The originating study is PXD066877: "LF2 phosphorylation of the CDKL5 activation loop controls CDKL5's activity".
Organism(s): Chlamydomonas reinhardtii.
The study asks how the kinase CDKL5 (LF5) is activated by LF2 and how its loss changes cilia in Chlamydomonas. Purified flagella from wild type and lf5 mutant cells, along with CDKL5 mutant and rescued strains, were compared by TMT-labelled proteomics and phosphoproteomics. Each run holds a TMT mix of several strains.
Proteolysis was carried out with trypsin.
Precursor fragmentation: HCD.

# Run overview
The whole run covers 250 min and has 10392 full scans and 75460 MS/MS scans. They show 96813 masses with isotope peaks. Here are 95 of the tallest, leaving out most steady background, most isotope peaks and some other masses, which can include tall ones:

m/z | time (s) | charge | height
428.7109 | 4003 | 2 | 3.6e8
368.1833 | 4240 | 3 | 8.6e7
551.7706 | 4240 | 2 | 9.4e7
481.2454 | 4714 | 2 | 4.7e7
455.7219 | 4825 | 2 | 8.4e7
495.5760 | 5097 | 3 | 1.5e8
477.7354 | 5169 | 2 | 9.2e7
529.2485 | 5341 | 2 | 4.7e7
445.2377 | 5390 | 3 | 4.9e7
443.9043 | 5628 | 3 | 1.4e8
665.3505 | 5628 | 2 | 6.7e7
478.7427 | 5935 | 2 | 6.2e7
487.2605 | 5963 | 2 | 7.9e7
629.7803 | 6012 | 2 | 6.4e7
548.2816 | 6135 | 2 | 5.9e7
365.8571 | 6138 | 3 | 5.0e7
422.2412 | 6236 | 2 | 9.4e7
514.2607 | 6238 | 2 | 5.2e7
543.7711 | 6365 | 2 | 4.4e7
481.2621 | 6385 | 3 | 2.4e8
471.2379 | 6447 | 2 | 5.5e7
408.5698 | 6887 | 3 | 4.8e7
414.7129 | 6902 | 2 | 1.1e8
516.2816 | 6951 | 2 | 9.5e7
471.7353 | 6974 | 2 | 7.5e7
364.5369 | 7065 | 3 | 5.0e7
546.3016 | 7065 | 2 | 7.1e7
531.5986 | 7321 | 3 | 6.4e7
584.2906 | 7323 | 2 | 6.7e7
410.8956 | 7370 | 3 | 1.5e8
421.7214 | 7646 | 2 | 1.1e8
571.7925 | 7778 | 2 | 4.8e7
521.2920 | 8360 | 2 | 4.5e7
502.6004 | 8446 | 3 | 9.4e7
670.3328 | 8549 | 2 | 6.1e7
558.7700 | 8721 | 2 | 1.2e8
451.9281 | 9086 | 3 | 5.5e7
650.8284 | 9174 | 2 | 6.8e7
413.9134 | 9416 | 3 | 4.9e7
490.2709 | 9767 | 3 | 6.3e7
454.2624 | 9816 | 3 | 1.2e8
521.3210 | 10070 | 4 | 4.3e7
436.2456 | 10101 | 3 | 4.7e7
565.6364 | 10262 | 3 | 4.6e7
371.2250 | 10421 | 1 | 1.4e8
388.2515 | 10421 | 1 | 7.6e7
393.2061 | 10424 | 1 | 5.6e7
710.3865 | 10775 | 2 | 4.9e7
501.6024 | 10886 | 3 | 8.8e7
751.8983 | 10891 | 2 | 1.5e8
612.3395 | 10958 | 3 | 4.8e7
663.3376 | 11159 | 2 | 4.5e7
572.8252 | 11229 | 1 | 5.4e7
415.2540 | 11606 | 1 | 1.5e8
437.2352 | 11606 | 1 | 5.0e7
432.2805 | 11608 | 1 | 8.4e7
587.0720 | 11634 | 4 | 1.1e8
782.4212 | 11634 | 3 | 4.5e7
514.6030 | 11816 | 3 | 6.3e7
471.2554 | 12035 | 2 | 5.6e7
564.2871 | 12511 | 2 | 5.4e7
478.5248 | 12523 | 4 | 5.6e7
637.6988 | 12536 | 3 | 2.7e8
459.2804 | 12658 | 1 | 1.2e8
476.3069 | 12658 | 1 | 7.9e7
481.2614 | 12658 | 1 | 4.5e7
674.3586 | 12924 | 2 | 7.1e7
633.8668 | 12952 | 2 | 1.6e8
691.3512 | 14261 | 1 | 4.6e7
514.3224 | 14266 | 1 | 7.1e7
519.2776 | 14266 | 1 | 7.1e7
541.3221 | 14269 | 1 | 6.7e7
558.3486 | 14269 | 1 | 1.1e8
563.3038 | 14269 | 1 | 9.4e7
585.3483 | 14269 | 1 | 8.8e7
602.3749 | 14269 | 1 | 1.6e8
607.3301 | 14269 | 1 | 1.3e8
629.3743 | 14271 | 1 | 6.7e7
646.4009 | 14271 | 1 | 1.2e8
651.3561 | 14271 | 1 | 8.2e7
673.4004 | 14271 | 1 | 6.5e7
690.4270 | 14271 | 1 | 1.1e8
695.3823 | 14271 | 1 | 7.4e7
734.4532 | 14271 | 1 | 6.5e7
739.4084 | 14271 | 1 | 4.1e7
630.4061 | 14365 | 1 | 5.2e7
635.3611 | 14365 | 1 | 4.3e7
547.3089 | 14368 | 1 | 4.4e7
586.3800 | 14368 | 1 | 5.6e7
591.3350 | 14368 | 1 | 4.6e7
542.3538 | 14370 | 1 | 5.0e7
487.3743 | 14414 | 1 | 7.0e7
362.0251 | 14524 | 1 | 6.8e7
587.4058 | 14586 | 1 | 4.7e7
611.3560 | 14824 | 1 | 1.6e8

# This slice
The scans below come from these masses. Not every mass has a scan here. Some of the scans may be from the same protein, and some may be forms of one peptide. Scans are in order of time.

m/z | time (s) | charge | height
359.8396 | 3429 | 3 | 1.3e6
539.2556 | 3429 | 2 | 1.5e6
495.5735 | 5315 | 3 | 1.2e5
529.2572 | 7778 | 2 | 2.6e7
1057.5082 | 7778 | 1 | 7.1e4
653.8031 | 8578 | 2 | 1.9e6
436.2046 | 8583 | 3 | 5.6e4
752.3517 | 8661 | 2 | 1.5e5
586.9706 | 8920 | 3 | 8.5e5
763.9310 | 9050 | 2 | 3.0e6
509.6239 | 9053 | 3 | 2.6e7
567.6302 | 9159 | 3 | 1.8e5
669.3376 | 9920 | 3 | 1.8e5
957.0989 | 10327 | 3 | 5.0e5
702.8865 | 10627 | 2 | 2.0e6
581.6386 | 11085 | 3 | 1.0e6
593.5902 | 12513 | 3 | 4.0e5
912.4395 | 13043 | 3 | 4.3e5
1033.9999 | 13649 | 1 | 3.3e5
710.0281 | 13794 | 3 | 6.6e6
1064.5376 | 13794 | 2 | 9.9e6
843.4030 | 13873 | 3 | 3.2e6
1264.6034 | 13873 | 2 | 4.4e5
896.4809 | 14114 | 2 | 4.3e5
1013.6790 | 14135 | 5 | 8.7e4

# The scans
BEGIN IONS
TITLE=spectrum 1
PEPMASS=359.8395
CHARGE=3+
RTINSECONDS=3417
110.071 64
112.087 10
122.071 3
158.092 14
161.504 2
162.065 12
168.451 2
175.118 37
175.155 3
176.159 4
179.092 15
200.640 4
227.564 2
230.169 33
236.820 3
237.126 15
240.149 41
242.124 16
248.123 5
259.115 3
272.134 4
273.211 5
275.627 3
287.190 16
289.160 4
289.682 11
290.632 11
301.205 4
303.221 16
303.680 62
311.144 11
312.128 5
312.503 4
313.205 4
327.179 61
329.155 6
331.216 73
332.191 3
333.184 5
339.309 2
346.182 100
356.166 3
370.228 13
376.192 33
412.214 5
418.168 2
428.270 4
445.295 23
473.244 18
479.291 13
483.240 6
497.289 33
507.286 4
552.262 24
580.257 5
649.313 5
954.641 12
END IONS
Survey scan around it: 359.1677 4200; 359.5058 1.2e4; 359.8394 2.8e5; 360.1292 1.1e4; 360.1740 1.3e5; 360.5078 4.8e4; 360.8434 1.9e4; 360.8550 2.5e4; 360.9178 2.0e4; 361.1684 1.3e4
Peptide: (tmt)-TPS(ph)HGNR
Certainty: 0.98
From: RNA helicase (CHLRE_03g158750v5, A0A2K3DW82)
Peak annotations: y1 175.118, y2 289.160, y3 346.182, y4 483.240, y4^2+ 242.124, b1 331.216, b2 428.270, y1-17 158.092, y2-17 272.134, y3-17 329.155, y5-98 552.262, y6-98 649.313, b3-98 497.289, a1 303.221, p-98^3+ 327.179, Imm-H 110.071, Imm-R-17 112.087, cleaved tag 230.169

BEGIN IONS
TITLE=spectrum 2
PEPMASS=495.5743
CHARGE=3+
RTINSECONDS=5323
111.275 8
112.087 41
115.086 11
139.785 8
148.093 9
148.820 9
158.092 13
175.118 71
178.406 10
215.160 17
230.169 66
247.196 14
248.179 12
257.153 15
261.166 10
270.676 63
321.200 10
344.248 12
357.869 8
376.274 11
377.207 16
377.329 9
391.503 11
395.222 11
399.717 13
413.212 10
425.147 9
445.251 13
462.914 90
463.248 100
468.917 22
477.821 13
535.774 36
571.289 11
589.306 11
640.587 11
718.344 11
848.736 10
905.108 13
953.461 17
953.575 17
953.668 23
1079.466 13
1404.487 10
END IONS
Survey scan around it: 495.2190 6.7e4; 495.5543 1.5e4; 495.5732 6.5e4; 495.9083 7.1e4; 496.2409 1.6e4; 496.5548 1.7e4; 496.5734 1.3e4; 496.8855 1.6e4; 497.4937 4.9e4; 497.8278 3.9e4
Peptide: unidentified

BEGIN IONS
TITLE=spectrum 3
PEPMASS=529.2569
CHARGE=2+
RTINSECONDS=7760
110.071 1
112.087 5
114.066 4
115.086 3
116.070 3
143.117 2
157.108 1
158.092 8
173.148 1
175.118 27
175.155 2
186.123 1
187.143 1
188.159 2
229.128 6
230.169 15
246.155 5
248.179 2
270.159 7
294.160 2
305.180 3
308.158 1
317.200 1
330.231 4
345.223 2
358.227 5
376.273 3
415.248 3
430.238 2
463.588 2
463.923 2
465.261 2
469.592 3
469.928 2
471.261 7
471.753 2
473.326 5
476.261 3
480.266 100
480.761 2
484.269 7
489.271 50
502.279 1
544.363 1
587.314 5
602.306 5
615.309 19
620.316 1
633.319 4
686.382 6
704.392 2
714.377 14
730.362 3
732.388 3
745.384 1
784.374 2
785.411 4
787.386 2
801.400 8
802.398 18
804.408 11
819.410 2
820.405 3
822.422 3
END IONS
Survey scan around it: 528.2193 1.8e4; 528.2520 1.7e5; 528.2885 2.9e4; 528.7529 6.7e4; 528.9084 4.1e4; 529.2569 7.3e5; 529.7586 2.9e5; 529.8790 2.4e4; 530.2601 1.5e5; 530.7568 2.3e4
Peptide: (tmt)-QGS(ph)MVAR
Certainty: 0.99
From: Uncharacterized protein (CHLRE_14g613600v5, A0A2K3CXG4)
Peak annotations: y1 175.118, y2 246.155, y3 345.223, y4 476.261, b1 358.227, b2 415.248, y1-18 157.108, y1-17 158.092, y2-17 229.128, y6-98 602.306, b3-98 484.269, b4-98 615.309, b5-98 714.377, b6-98 785.411, a1 330.231, p-98^2+ 480.266, Imm-R-17 112.087, cleaved tag 230.169

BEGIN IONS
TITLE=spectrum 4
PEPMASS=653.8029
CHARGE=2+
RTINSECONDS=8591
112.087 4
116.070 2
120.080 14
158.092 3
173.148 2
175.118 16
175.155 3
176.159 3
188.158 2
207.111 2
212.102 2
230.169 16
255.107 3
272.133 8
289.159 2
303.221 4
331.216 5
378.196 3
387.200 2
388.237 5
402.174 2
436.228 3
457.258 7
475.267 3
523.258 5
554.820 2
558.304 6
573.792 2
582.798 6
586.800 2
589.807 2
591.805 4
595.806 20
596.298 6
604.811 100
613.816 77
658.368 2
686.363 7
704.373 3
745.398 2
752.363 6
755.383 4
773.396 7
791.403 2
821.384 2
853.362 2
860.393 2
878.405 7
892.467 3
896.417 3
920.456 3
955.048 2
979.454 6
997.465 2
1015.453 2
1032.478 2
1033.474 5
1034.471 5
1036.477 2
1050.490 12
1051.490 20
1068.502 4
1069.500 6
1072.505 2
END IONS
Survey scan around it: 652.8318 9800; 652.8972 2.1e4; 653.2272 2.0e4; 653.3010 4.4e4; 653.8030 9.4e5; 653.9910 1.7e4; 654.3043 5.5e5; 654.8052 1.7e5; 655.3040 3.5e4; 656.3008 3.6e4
Peptide: (tmt)-TGS(ph)TQSFNR
Certainty: 0.85
Close rivals: (tmt)-TGST(ph)QSFNR (0.10)
Same sequence; the site is what is uncertain.
From: RNA helicase (CHLRE_03g158750v5, A0A2K3DW82)
Peak annotations (top candidate): y1 175.118, y2 289.159, y3 436.228, y4 523.258, y6 752.363, b1 331.216, b2 388.237, y1-17 158.092, y2-17 272.133, y7-98 821.384, y8-98 878.405, b3-98 457.258, b4-98 558.304, b5-98 686.363, b6-98 773.396, b6-18 853.362, b7-98 920.456, a1 303.221, p-98^2+ 604.811, Imm-R-17 112.087, Imm-F 120.080, cleaved tag 230.169

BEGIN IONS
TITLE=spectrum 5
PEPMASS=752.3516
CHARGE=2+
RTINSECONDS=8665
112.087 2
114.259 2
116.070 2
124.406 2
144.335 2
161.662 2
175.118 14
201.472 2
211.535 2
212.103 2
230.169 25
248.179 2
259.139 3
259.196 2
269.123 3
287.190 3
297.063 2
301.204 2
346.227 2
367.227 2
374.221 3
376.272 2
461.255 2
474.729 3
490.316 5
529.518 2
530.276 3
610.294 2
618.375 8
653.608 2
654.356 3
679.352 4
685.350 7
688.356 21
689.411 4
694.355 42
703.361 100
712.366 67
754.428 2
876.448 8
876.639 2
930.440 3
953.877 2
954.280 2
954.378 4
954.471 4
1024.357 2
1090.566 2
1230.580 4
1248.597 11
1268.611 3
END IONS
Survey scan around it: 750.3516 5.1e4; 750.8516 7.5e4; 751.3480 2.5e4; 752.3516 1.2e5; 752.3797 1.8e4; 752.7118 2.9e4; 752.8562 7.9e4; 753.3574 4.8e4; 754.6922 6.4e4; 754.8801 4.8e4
Peptide: unknown

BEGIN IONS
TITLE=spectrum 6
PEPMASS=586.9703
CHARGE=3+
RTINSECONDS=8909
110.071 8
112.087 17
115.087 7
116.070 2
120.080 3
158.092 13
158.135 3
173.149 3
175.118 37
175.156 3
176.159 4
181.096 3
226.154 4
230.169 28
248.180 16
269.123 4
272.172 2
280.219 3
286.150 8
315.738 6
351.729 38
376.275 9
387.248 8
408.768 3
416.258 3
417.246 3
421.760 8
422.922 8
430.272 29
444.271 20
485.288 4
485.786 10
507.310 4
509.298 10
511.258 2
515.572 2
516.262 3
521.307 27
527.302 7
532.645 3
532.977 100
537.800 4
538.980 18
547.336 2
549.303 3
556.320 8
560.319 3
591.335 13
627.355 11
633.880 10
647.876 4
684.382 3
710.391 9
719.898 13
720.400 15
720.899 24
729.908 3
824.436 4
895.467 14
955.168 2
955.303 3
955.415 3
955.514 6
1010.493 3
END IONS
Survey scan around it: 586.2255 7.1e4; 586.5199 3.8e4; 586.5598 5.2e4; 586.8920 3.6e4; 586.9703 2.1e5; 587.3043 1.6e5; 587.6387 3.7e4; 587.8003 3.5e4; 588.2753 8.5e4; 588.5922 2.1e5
Peptide: (tmt)-K(tmt)DANM(ox)AAS(ph)LQR
Certainty: 0.99
From: Flagellar associated protein (CHLRE_03g171900v5, A0A2K3DX53)
Peak annotations: y1 175.118, y3 416.258, b2^2+ 351.729, b3^2+ 387.248, b4^2+ 444.271, y1-17 158.092, y2-17 286.150, y5-98 556.320, y6-98 627.355, Imm-R-17 112.087, cleaved tag 230.169

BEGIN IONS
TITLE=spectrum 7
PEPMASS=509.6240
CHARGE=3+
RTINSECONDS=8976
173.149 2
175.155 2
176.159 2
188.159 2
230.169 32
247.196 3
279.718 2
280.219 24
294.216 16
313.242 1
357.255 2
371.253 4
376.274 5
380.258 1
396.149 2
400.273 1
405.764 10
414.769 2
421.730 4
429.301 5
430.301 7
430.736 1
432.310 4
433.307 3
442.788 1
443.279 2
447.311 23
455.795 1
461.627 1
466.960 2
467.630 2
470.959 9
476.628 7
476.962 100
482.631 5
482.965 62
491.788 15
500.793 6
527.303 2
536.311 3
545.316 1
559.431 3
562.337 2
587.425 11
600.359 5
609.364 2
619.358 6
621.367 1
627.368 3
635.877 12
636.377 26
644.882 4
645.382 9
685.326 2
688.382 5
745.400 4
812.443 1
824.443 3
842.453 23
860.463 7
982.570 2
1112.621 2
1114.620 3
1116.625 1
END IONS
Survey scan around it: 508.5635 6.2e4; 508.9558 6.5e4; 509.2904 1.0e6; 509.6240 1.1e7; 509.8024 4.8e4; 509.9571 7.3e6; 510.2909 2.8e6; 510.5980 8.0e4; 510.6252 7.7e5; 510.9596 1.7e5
Peptide: (tmt)-K(tmt)PGS(ph)GDAK(tmt)
Certainty: 0.99
From: Flagellar associated protein (CHLRE_05g238280v5, A0A2K3DSZ7)
Peak annotations: y1 376.274, y2 447.311, y3 562.337, y4 619.358, b1 587.425, b1^2+ 294.216, b3^2+ 371.253, y2-18 429.301, y3-17 545.316, y5-98 688.382, y6-98 745.400, y7-98 842.453, y7-98^2+ 421.730, b4-98^2+ 405.764, b6-98 982.570, b6-98^2+ 491.788, b7-98^2+ 527.303, a1 559.431, p-98^3+ 476.962, cleaved tag 230.169

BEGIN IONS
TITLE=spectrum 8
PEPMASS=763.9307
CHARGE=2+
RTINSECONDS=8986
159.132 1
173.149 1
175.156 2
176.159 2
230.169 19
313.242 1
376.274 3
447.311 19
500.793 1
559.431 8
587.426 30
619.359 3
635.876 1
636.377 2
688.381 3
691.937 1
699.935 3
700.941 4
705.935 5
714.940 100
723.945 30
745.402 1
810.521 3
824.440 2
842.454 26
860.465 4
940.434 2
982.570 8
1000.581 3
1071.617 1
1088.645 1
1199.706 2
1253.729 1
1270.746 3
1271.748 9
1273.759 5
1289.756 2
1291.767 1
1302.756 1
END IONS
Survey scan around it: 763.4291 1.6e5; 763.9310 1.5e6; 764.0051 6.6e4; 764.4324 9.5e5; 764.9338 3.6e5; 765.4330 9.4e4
The same neutral mass as scan 7, at another charge and at about the same time. Recurring here: that scan's b1, y1, y2 and y4.
Peptide: (tmt)-K(tmt)PGS(ph)GDAK(tmt)
Certainty: 0.99
From: Flagellar associated protein (CHLRE_05g238280v5, A0A2K3DSZ7)
Peak annotations: y1 376.274, y2 447.311, y4 619.359, y7 940.434, b1 587.426, y5-98 688.381, y6-98 745.402, y7-98 842.454, b4-98 810.521, b6-98 982.570, a1 559.431, p-98^2+ 714.940, cleaved tag 230.169

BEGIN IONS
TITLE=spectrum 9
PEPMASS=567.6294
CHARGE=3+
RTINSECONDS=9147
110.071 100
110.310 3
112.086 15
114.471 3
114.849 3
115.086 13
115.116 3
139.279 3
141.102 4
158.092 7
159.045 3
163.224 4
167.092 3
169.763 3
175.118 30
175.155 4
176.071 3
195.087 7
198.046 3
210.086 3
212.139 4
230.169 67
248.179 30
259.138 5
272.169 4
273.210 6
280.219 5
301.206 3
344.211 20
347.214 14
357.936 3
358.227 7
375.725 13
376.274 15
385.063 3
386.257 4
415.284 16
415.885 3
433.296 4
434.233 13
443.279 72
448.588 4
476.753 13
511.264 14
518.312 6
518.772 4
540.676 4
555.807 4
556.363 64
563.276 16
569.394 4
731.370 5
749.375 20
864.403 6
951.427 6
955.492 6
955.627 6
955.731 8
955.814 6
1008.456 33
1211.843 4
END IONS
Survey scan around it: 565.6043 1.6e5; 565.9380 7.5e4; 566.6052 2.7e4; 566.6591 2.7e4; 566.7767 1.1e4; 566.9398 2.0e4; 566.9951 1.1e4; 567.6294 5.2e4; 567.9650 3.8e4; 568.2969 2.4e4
Peptide: (tmt)-NVIHGSDSVESATR
Certainty: 0.99
From: Nucleoside diphosphate kinase (CHLRE_16g650550v5, A8J9H8)
Peak annotations: y1 175.118, y4 434.233, y5 563.276, y7 749.375, y8 864.403, y9 951.427, y10 1008.456, b1 344.211, b2 443.279, b3 556.363, b4^2+ 347.214, b5^2+ 375.725, b7^2+ 476.753, y1-17 158.092, y2-17 259.138, y7-18 731.370, b8-18^2+ 511.264, a2 415.284, internal-HG-28 167.092, internal-HG 195.087, Imm-H 110.071, Imm-R-17 112.086, cleaved tag 230.169

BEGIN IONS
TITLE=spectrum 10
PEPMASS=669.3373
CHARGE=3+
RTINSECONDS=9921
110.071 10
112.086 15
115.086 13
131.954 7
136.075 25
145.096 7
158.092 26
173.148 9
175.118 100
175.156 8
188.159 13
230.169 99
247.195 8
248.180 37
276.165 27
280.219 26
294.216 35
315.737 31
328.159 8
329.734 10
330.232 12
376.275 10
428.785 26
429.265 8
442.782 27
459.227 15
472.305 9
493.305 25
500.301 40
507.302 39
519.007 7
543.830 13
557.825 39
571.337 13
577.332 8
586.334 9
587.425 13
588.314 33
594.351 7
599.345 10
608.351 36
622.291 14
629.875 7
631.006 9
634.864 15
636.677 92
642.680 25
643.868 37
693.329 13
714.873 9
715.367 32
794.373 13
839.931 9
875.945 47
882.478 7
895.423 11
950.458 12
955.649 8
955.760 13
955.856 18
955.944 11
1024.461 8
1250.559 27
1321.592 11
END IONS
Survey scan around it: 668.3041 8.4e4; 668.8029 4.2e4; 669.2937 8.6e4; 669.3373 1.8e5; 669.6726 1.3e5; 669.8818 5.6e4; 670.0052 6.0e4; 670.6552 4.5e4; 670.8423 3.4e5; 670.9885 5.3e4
Peptide: (tmt)-K(tmt)APEETTAYGGS(ph)TR
Certainty: 0.95
From: 5'-nucleotidase (CHLRE_03g180450v5, A0A2K3DXP6)
Peak annotations: y1 175.118, y2 276.165, b1 587.425, b1^2+ 294.216, b2^2+ 329.734, b4^2+ 442.782, b5^2+ 507.302, b6^2+ 557.825, b7^2+ 608.351, b8^2+ 643.868, y1-17 158.092, y5-98 459.227, y6-98 622.291, y7-98 693.329, y8-98 794.373, y9-98 895.423, y10-98 1024.461, y12-98 1250.559, y13-98 1321.592, b7-18^2+ 599.345, b8-18^2+ 634.864, p-98^3+ 636.677, Imm-R-17 112.086, Imm-Y 136.075, cleaved tag 230.169

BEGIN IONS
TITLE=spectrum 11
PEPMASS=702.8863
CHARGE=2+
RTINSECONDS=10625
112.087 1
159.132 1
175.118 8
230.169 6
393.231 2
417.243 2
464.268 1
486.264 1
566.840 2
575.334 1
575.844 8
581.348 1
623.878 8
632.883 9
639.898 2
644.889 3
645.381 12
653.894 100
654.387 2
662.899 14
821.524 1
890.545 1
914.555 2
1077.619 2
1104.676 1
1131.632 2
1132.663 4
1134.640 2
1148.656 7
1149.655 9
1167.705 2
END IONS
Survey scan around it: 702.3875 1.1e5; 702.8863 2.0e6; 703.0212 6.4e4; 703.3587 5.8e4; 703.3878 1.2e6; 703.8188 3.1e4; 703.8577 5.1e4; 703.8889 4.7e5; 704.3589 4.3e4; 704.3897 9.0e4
Peptide: (tmt)-YAK(tmt)S(ph)LER
Certainty: 0.70
From: Flagellar associated protein (CHLRE_03g171900v5, A0A2K3DX53), if the peptide is right
Peak annotations: y1 175.118, y3 417.243, b1 393.231, b2 464.268, b3 821.524, y4-98 486.264, y6-98 914.555, b4-98 890.545, b6-98 1132.663, b6-98^2+ 566.840, p-98^2+ 653.894, Imm-R-17 112.087, cleaved tag 230.169

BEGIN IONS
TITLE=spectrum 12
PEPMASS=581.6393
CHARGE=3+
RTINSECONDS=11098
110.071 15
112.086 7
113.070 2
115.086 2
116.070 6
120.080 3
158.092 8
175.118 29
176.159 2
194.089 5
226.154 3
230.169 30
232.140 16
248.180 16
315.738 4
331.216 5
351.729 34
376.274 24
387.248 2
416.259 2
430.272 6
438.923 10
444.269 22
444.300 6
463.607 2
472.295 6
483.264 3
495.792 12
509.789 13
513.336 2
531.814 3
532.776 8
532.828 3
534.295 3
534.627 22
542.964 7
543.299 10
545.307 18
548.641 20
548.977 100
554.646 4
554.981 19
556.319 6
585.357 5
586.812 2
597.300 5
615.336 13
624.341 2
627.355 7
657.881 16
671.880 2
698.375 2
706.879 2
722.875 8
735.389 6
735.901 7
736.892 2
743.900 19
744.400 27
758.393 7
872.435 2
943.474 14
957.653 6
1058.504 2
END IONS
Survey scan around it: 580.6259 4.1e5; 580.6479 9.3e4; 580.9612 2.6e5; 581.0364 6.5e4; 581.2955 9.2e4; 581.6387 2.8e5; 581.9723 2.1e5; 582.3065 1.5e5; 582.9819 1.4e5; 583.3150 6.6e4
Relative to scan 6, the neutral mass is about 15.99 Da lighter. The peaks in common include scan 6's b2^2+, b3^2+, b4^2+, y1 and y3.
Peptide: (tmt)-K(tmt)DANMAAS(ph)LQR
Certainty: 0.99
From: Flagellar associated protein (CHLRE_03g171900v5, A0A2K3DX53)
Peak annotations: y1 175.118, y3 416.259, b2^2+ 351.729, b3^2+ 387.248, b4^2+ 444.269, b5^2+ 509.789, b6^2+ 545.307, y1-17 158.092, y5-98 556.319, y6-98 627.355, y7-98 758.393, y8-98 872.435, y9-98 943.474, y10-98 1058.504, b8-98^2+ 615.336, b9-98^2+ 671.880, b10-98^2+ 735.901, p-98^3+ 548.977, Imm-R-17 112.086, cleaved tag 230.169

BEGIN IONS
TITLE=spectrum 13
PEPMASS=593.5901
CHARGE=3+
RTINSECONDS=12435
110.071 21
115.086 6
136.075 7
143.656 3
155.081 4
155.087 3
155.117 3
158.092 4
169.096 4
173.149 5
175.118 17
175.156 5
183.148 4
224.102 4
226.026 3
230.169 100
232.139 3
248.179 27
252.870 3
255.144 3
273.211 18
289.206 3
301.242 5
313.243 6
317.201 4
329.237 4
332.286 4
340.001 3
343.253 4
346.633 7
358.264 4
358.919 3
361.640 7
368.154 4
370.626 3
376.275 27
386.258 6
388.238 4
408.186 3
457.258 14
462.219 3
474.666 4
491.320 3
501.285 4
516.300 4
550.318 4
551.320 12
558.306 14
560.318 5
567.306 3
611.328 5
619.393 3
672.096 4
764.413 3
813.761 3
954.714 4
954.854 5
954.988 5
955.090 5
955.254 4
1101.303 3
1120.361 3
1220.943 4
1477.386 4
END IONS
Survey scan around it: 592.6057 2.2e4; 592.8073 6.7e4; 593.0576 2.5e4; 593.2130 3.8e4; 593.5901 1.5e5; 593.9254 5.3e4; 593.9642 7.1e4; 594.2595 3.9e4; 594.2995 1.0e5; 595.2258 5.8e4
Peptide: no confident match

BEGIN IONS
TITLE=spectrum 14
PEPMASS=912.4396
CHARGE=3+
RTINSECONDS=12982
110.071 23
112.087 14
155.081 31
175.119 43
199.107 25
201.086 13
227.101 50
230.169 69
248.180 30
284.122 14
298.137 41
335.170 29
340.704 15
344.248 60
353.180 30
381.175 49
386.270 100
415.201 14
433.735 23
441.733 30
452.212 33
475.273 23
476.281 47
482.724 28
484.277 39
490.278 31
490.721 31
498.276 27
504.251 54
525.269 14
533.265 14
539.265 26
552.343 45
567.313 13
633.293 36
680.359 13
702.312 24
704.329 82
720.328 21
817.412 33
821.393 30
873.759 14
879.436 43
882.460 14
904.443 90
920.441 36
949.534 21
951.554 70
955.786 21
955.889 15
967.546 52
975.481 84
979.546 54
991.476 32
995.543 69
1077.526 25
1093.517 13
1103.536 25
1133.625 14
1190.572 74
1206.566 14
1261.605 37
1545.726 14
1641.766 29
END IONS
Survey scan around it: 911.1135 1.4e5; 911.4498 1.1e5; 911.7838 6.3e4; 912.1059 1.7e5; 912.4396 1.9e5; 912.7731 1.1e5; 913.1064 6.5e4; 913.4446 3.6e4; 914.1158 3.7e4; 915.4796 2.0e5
Peptide: no confident match

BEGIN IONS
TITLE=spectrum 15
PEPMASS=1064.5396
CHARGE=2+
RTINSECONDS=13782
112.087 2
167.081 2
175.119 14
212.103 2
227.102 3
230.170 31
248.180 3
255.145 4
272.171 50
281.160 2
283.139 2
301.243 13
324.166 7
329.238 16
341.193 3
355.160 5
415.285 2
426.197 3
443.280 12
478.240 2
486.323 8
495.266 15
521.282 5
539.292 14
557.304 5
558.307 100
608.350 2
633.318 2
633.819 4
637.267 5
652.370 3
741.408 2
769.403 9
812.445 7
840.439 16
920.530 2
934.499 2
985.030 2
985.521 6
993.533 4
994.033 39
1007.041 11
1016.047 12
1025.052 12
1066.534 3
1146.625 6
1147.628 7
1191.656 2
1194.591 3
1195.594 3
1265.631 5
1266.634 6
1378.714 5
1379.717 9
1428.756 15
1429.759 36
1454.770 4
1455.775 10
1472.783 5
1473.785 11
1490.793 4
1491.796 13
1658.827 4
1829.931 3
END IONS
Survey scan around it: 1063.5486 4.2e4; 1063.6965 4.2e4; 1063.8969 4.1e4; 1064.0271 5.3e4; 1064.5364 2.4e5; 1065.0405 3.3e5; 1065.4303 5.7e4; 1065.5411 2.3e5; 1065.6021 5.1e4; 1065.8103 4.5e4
Peptide: (tmt)-VNDPNAPEQALIPTS(ph)PR
Certainty: 0.98
From: Flagellar associated protein (CHLRE_03g171900v5, A0A2K3DX53)
Peak annotations: y1 175.119, y2 272.171, y5 637.267, b1 329.238, b2 443.280, b3 558.307, b5 769.403, b6 840.439, b8 1066.534, b9 1194.591, b10 1265.631, b11 1378.714, b12 1491.796, y2-17 255.145, y3-98 341.193, y5-98 539.292, y6-98 652.370, y14-98 1472.783, b12-18 1473.785, a1 301.243, a2 415.285, a5 741.408, a6 812.445, internal-PN 212.103, internal-PE 227.102, internal-PNA 283.139, internal-PEQ 355.160, internal-APEQ 426.197, Imm-R-17 112.087, cleaved tag 230.170, b9 isotope 1195.594, b10 isotope 1266.634

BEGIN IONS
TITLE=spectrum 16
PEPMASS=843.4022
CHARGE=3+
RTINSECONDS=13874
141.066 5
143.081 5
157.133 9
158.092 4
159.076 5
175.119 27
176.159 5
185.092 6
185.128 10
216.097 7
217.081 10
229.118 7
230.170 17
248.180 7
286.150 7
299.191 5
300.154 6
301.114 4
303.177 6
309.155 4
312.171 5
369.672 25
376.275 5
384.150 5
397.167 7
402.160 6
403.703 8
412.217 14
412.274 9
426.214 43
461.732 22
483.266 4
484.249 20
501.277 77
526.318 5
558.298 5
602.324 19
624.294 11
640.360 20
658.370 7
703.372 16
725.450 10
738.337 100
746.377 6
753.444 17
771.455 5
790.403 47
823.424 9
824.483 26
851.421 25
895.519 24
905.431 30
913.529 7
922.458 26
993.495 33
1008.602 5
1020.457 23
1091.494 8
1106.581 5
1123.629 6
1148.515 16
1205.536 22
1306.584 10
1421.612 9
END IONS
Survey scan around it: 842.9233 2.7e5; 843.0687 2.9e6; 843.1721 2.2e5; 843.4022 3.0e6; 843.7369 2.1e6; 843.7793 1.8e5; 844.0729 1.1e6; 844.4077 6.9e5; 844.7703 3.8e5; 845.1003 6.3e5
Peptide: (tmt)-S(ph)LNNLAALDTGGADDSTTPTQR selected as M+1
Certainty: 0.99
From: 5'-nucleotidase (CHLRE_03g180450v5, A0A2K3DXP6)
Peak annotations: y1 175.119, y2 303.177, y4 501.277, y5 602.324, y6 703.372, y7 790.403, y8 905.431, y9 1020.457, y10 1091.494, y11 1148.515, y12 1205.536, y13 1306.584, y14 1421.612, b1 397.167, b3 624.294, b4 738.337, b5 851.421, b6 922.458, b7 993.495, b8 1106.581, y1-17 158.092, y2-17 286.150, y4-18 483.266, y4-17 484.249, b2-98 412.274, b3-98 526.318, b4-98 640.360, b5-98 753.444, b6-98 824.483, b7-98 895.519, b8-98 1008.602, b9-98 1123.629, a5 823.424, internal-TG-18 141.066, internal-AA 143.081, internal-LA-28 157.133, internal-TG 159.076, internal-LA 185.128, internal-TGG 216.097, internal-DT 217.081, internal-LD 229.118, internal-ALD 300.154, internal-GGAD 301.114, cleaved tag 230.170

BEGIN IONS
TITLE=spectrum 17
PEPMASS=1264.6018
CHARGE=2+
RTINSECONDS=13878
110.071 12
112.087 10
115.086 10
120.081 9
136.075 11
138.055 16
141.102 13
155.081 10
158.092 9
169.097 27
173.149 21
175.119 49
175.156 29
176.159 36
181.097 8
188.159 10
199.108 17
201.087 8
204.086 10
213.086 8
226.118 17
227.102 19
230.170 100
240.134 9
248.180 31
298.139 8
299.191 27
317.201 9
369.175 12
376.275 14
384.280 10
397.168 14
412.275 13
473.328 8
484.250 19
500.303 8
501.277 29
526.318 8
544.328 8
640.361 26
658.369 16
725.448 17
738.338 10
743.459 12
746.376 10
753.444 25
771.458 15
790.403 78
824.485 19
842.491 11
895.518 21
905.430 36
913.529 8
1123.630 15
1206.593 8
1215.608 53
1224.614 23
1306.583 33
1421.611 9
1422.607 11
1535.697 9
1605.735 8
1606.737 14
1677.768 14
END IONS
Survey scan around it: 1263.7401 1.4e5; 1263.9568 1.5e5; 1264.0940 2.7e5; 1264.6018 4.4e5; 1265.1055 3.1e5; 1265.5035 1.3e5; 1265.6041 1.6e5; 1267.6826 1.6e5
Peptide: (tmt)-S(ph)LNNLAALDTGGADDSTTPTQR selected as M+1
Certainty: 0.99
From: 5'-nucleotidase (CHLRE_03g180450v5, A0A2K3DXP6)
Peak annotations: y1 175.119, y4 501.277, y7 790.403, y8 905.430, y13 1306.583, y14 1421.611, y16 1605.735, b1 397.168, b4 738.338, y1-17 158.092, y4-17 484.250, b2-98 412.275, b3-98 526.318, b4-98 640.361, b5-98 753.444, b6-98 824.485, b7-98 895.518, b9-98 1123.630, a1 369.175, Imm-R-17 112.087, cleaved tag 230.170, y14 isotope 1422.607, y16 isotope 1606.737

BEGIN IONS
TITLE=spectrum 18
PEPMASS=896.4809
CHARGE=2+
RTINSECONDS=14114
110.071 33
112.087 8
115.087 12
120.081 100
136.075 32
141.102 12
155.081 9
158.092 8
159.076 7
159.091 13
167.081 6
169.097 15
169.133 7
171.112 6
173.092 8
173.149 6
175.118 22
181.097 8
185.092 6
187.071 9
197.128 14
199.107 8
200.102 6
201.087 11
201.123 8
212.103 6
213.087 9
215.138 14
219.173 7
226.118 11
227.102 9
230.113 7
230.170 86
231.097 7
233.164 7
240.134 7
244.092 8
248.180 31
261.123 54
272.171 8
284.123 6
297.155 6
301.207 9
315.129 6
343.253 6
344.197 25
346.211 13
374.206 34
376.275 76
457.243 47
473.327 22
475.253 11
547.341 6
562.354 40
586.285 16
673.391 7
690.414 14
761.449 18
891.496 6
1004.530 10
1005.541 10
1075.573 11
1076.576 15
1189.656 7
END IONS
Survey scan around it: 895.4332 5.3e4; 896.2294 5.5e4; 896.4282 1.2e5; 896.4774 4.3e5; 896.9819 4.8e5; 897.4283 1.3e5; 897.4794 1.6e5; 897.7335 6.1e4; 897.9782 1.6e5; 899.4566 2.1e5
Peptide: (ac)-AFITEIANEAQWK(tmt)
Certainty: 0.99
From: Dynein 14 kDa light chain, flagellar outer arm (Q39591)
Peak annotations: y1 376.275, y2 562.354, y3 690.414, y4 761.449, y6 1004.530, y7 1075.573, b2 261.123, b3 374.206, b4 475.253, y3-17 673.391, b4-18 457.243, b5-18 586.285, a3 346.211, internal-EA-28 173.092, internal-IT-18 197.128, internal-AQ 200.102, internal-EA 201.087, internal-TE-18 213.087, internal-IT 215.138, internal-TE 231.097, internal-NE 244.092, internal-ANE 315.129, Imm-F 120.081, Imm-W 159.091, cleaved tag 230.170, y6 isotope 1005.541

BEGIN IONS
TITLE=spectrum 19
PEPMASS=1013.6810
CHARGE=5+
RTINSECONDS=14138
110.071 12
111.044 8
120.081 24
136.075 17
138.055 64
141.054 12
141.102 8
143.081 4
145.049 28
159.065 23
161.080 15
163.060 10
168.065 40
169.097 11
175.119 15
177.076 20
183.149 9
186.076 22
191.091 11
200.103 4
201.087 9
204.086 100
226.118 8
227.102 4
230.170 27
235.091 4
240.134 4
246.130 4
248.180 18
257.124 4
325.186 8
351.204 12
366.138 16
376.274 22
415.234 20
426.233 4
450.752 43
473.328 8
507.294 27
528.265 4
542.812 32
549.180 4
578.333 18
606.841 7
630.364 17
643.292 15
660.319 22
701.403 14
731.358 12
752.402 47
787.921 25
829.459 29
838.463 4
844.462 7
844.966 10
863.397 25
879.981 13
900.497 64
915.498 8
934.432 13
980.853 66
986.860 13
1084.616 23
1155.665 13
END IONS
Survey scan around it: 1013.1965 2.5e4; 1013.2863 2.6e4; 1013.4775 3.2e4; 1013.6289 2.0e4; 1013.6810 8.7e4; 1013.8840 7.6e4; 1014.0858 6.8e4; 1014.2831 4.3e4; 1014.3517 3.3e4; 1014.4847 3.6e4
Peptide: no reliable match

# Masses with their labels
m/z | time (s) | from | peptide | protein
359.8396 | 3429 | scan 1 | (tmt)-TPS(ph)HGNR | RNA helicase (A0A2K3DW82)
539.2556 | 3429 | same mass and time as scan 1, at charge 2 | (tmt)-TPS(ph)HGNR | RNA helicase (A0A2K3DW82)
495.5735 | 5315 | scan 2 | unknown | -
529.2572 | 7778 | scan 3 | (tmt)-QGS(ph)MVAR | Uncharacterized protein (A0A2K3CXG4)
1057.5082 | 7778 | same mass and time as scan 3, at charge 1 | (tmt)-QGS(ph)MVAR | Uncharacterized protein (A0A2K3CXG4)
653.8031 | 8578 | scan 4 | (tmt)-TGS(ph)TQSFNR (site uncertain) | RNA helicase (A0A2K3DW82)
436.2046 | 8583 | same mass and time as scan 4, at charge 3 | (tmt)-TGS(ph)TQSFNR (site uncertain) | RNA helicase (A0A2K3DW82)
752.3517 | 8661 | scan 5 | unknown | -
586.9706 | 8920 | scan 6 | (tmt)-K(tmt)DANM(ox)AAS(ph)LQR | Flagellar associated protein (A0A2K3DX53)
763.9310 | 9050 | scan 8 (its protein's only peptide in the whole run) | (tmt)-K(tmt)PGS(ph)GDAK(tmt) | Flagellar associated protein (A0A2K3DSZ7) (rests on one peptide)
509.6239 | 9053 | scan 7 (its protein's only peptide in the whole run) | (tmt)-K(tmt)PGS(ph)GDAK(tmt) | Flagellar associated protein (A0A2K3DSZ7) (rests on one peptide)
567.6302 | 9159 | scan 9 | (tmt)-NVIHGSDSVESATR | Nucleoside diphosphate kinase (A8J9H8)
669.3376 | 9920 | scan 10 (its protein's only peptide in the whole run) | (tmt)-K(tmt)APEETTAYGGS(ph)TR | 5'-nucleotidase (A0A2K3DXP6) (rests on one peptide)
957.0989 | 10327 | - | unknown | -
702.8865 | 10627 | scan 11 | (tmt)-YAK(tmt)S(ph)LER (uncertain) | Flagellar associated protein (A0A2K3DX53), if the peptide is right
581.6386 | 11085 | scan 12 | (tmt)-K(tmt)DANMAAS(ph)LQR | Flagellar associated protein (A0A2K3DX53)
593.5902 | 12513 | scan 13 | unknown | -
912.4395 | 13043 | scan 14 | unknown | -
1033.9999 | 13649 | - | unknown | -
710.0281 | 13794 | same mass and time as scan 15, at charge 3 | (tmt)-VNDPNAPEQALIPTS(ph)PR | Flagellar associated protein (A0A2K3DX53)
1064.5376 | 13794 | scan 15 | (tmt)-VNDPNAPEQALIPTS(ph)PR | Flagellar associated protein (A0A2K3DX53)
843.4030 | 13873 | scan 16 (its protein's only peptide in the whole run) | (tmt)-S(ph)LNNLAALDTGGADDSTTPTQR selected as M+1 | 5'-nucleotidase (A0A2K3DXP6) (rests on one peptide)
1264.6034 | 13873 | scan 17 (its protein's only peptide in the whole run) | (tmt)-S(ph)LNNLAALDTGGADDSTTPTQR selected as M+1 | 5'-nucleotidase (A0A2K3DXP6) (rests on one peptide)
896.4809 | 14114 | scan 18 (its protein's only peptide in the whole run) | (ac)-AFITEIANEAQWK(tmt) | Dynein 14 kDa light chain, flagellar outer arm (Q39591) (rests on one peptide)
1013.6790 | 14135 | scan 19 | unknown | -

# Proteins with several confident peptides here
- Scans 1 and 4: 2 peptides of RNA helicase (CHLRE_03g158750v5, A0A2K3DW82). These scans cover residues 37-43 and 65-73 of its 570 residues.
- Scans 6, 12 and 15: 2 peptides of Flagellar associated protein (CHLRE_03g171900v5, A0A2K3DX53). These scans cover residues 44-60 and 486-496 of its 535 residues. Scan 11 may belong here too.
- Scans 10, 16 and 17: 2 peptides of 5'-nucleotidase (CHLRE_03g180450v5, A0A2K3DXP6). These scans cover residues 66-79 and 578-599 of its 634 residues.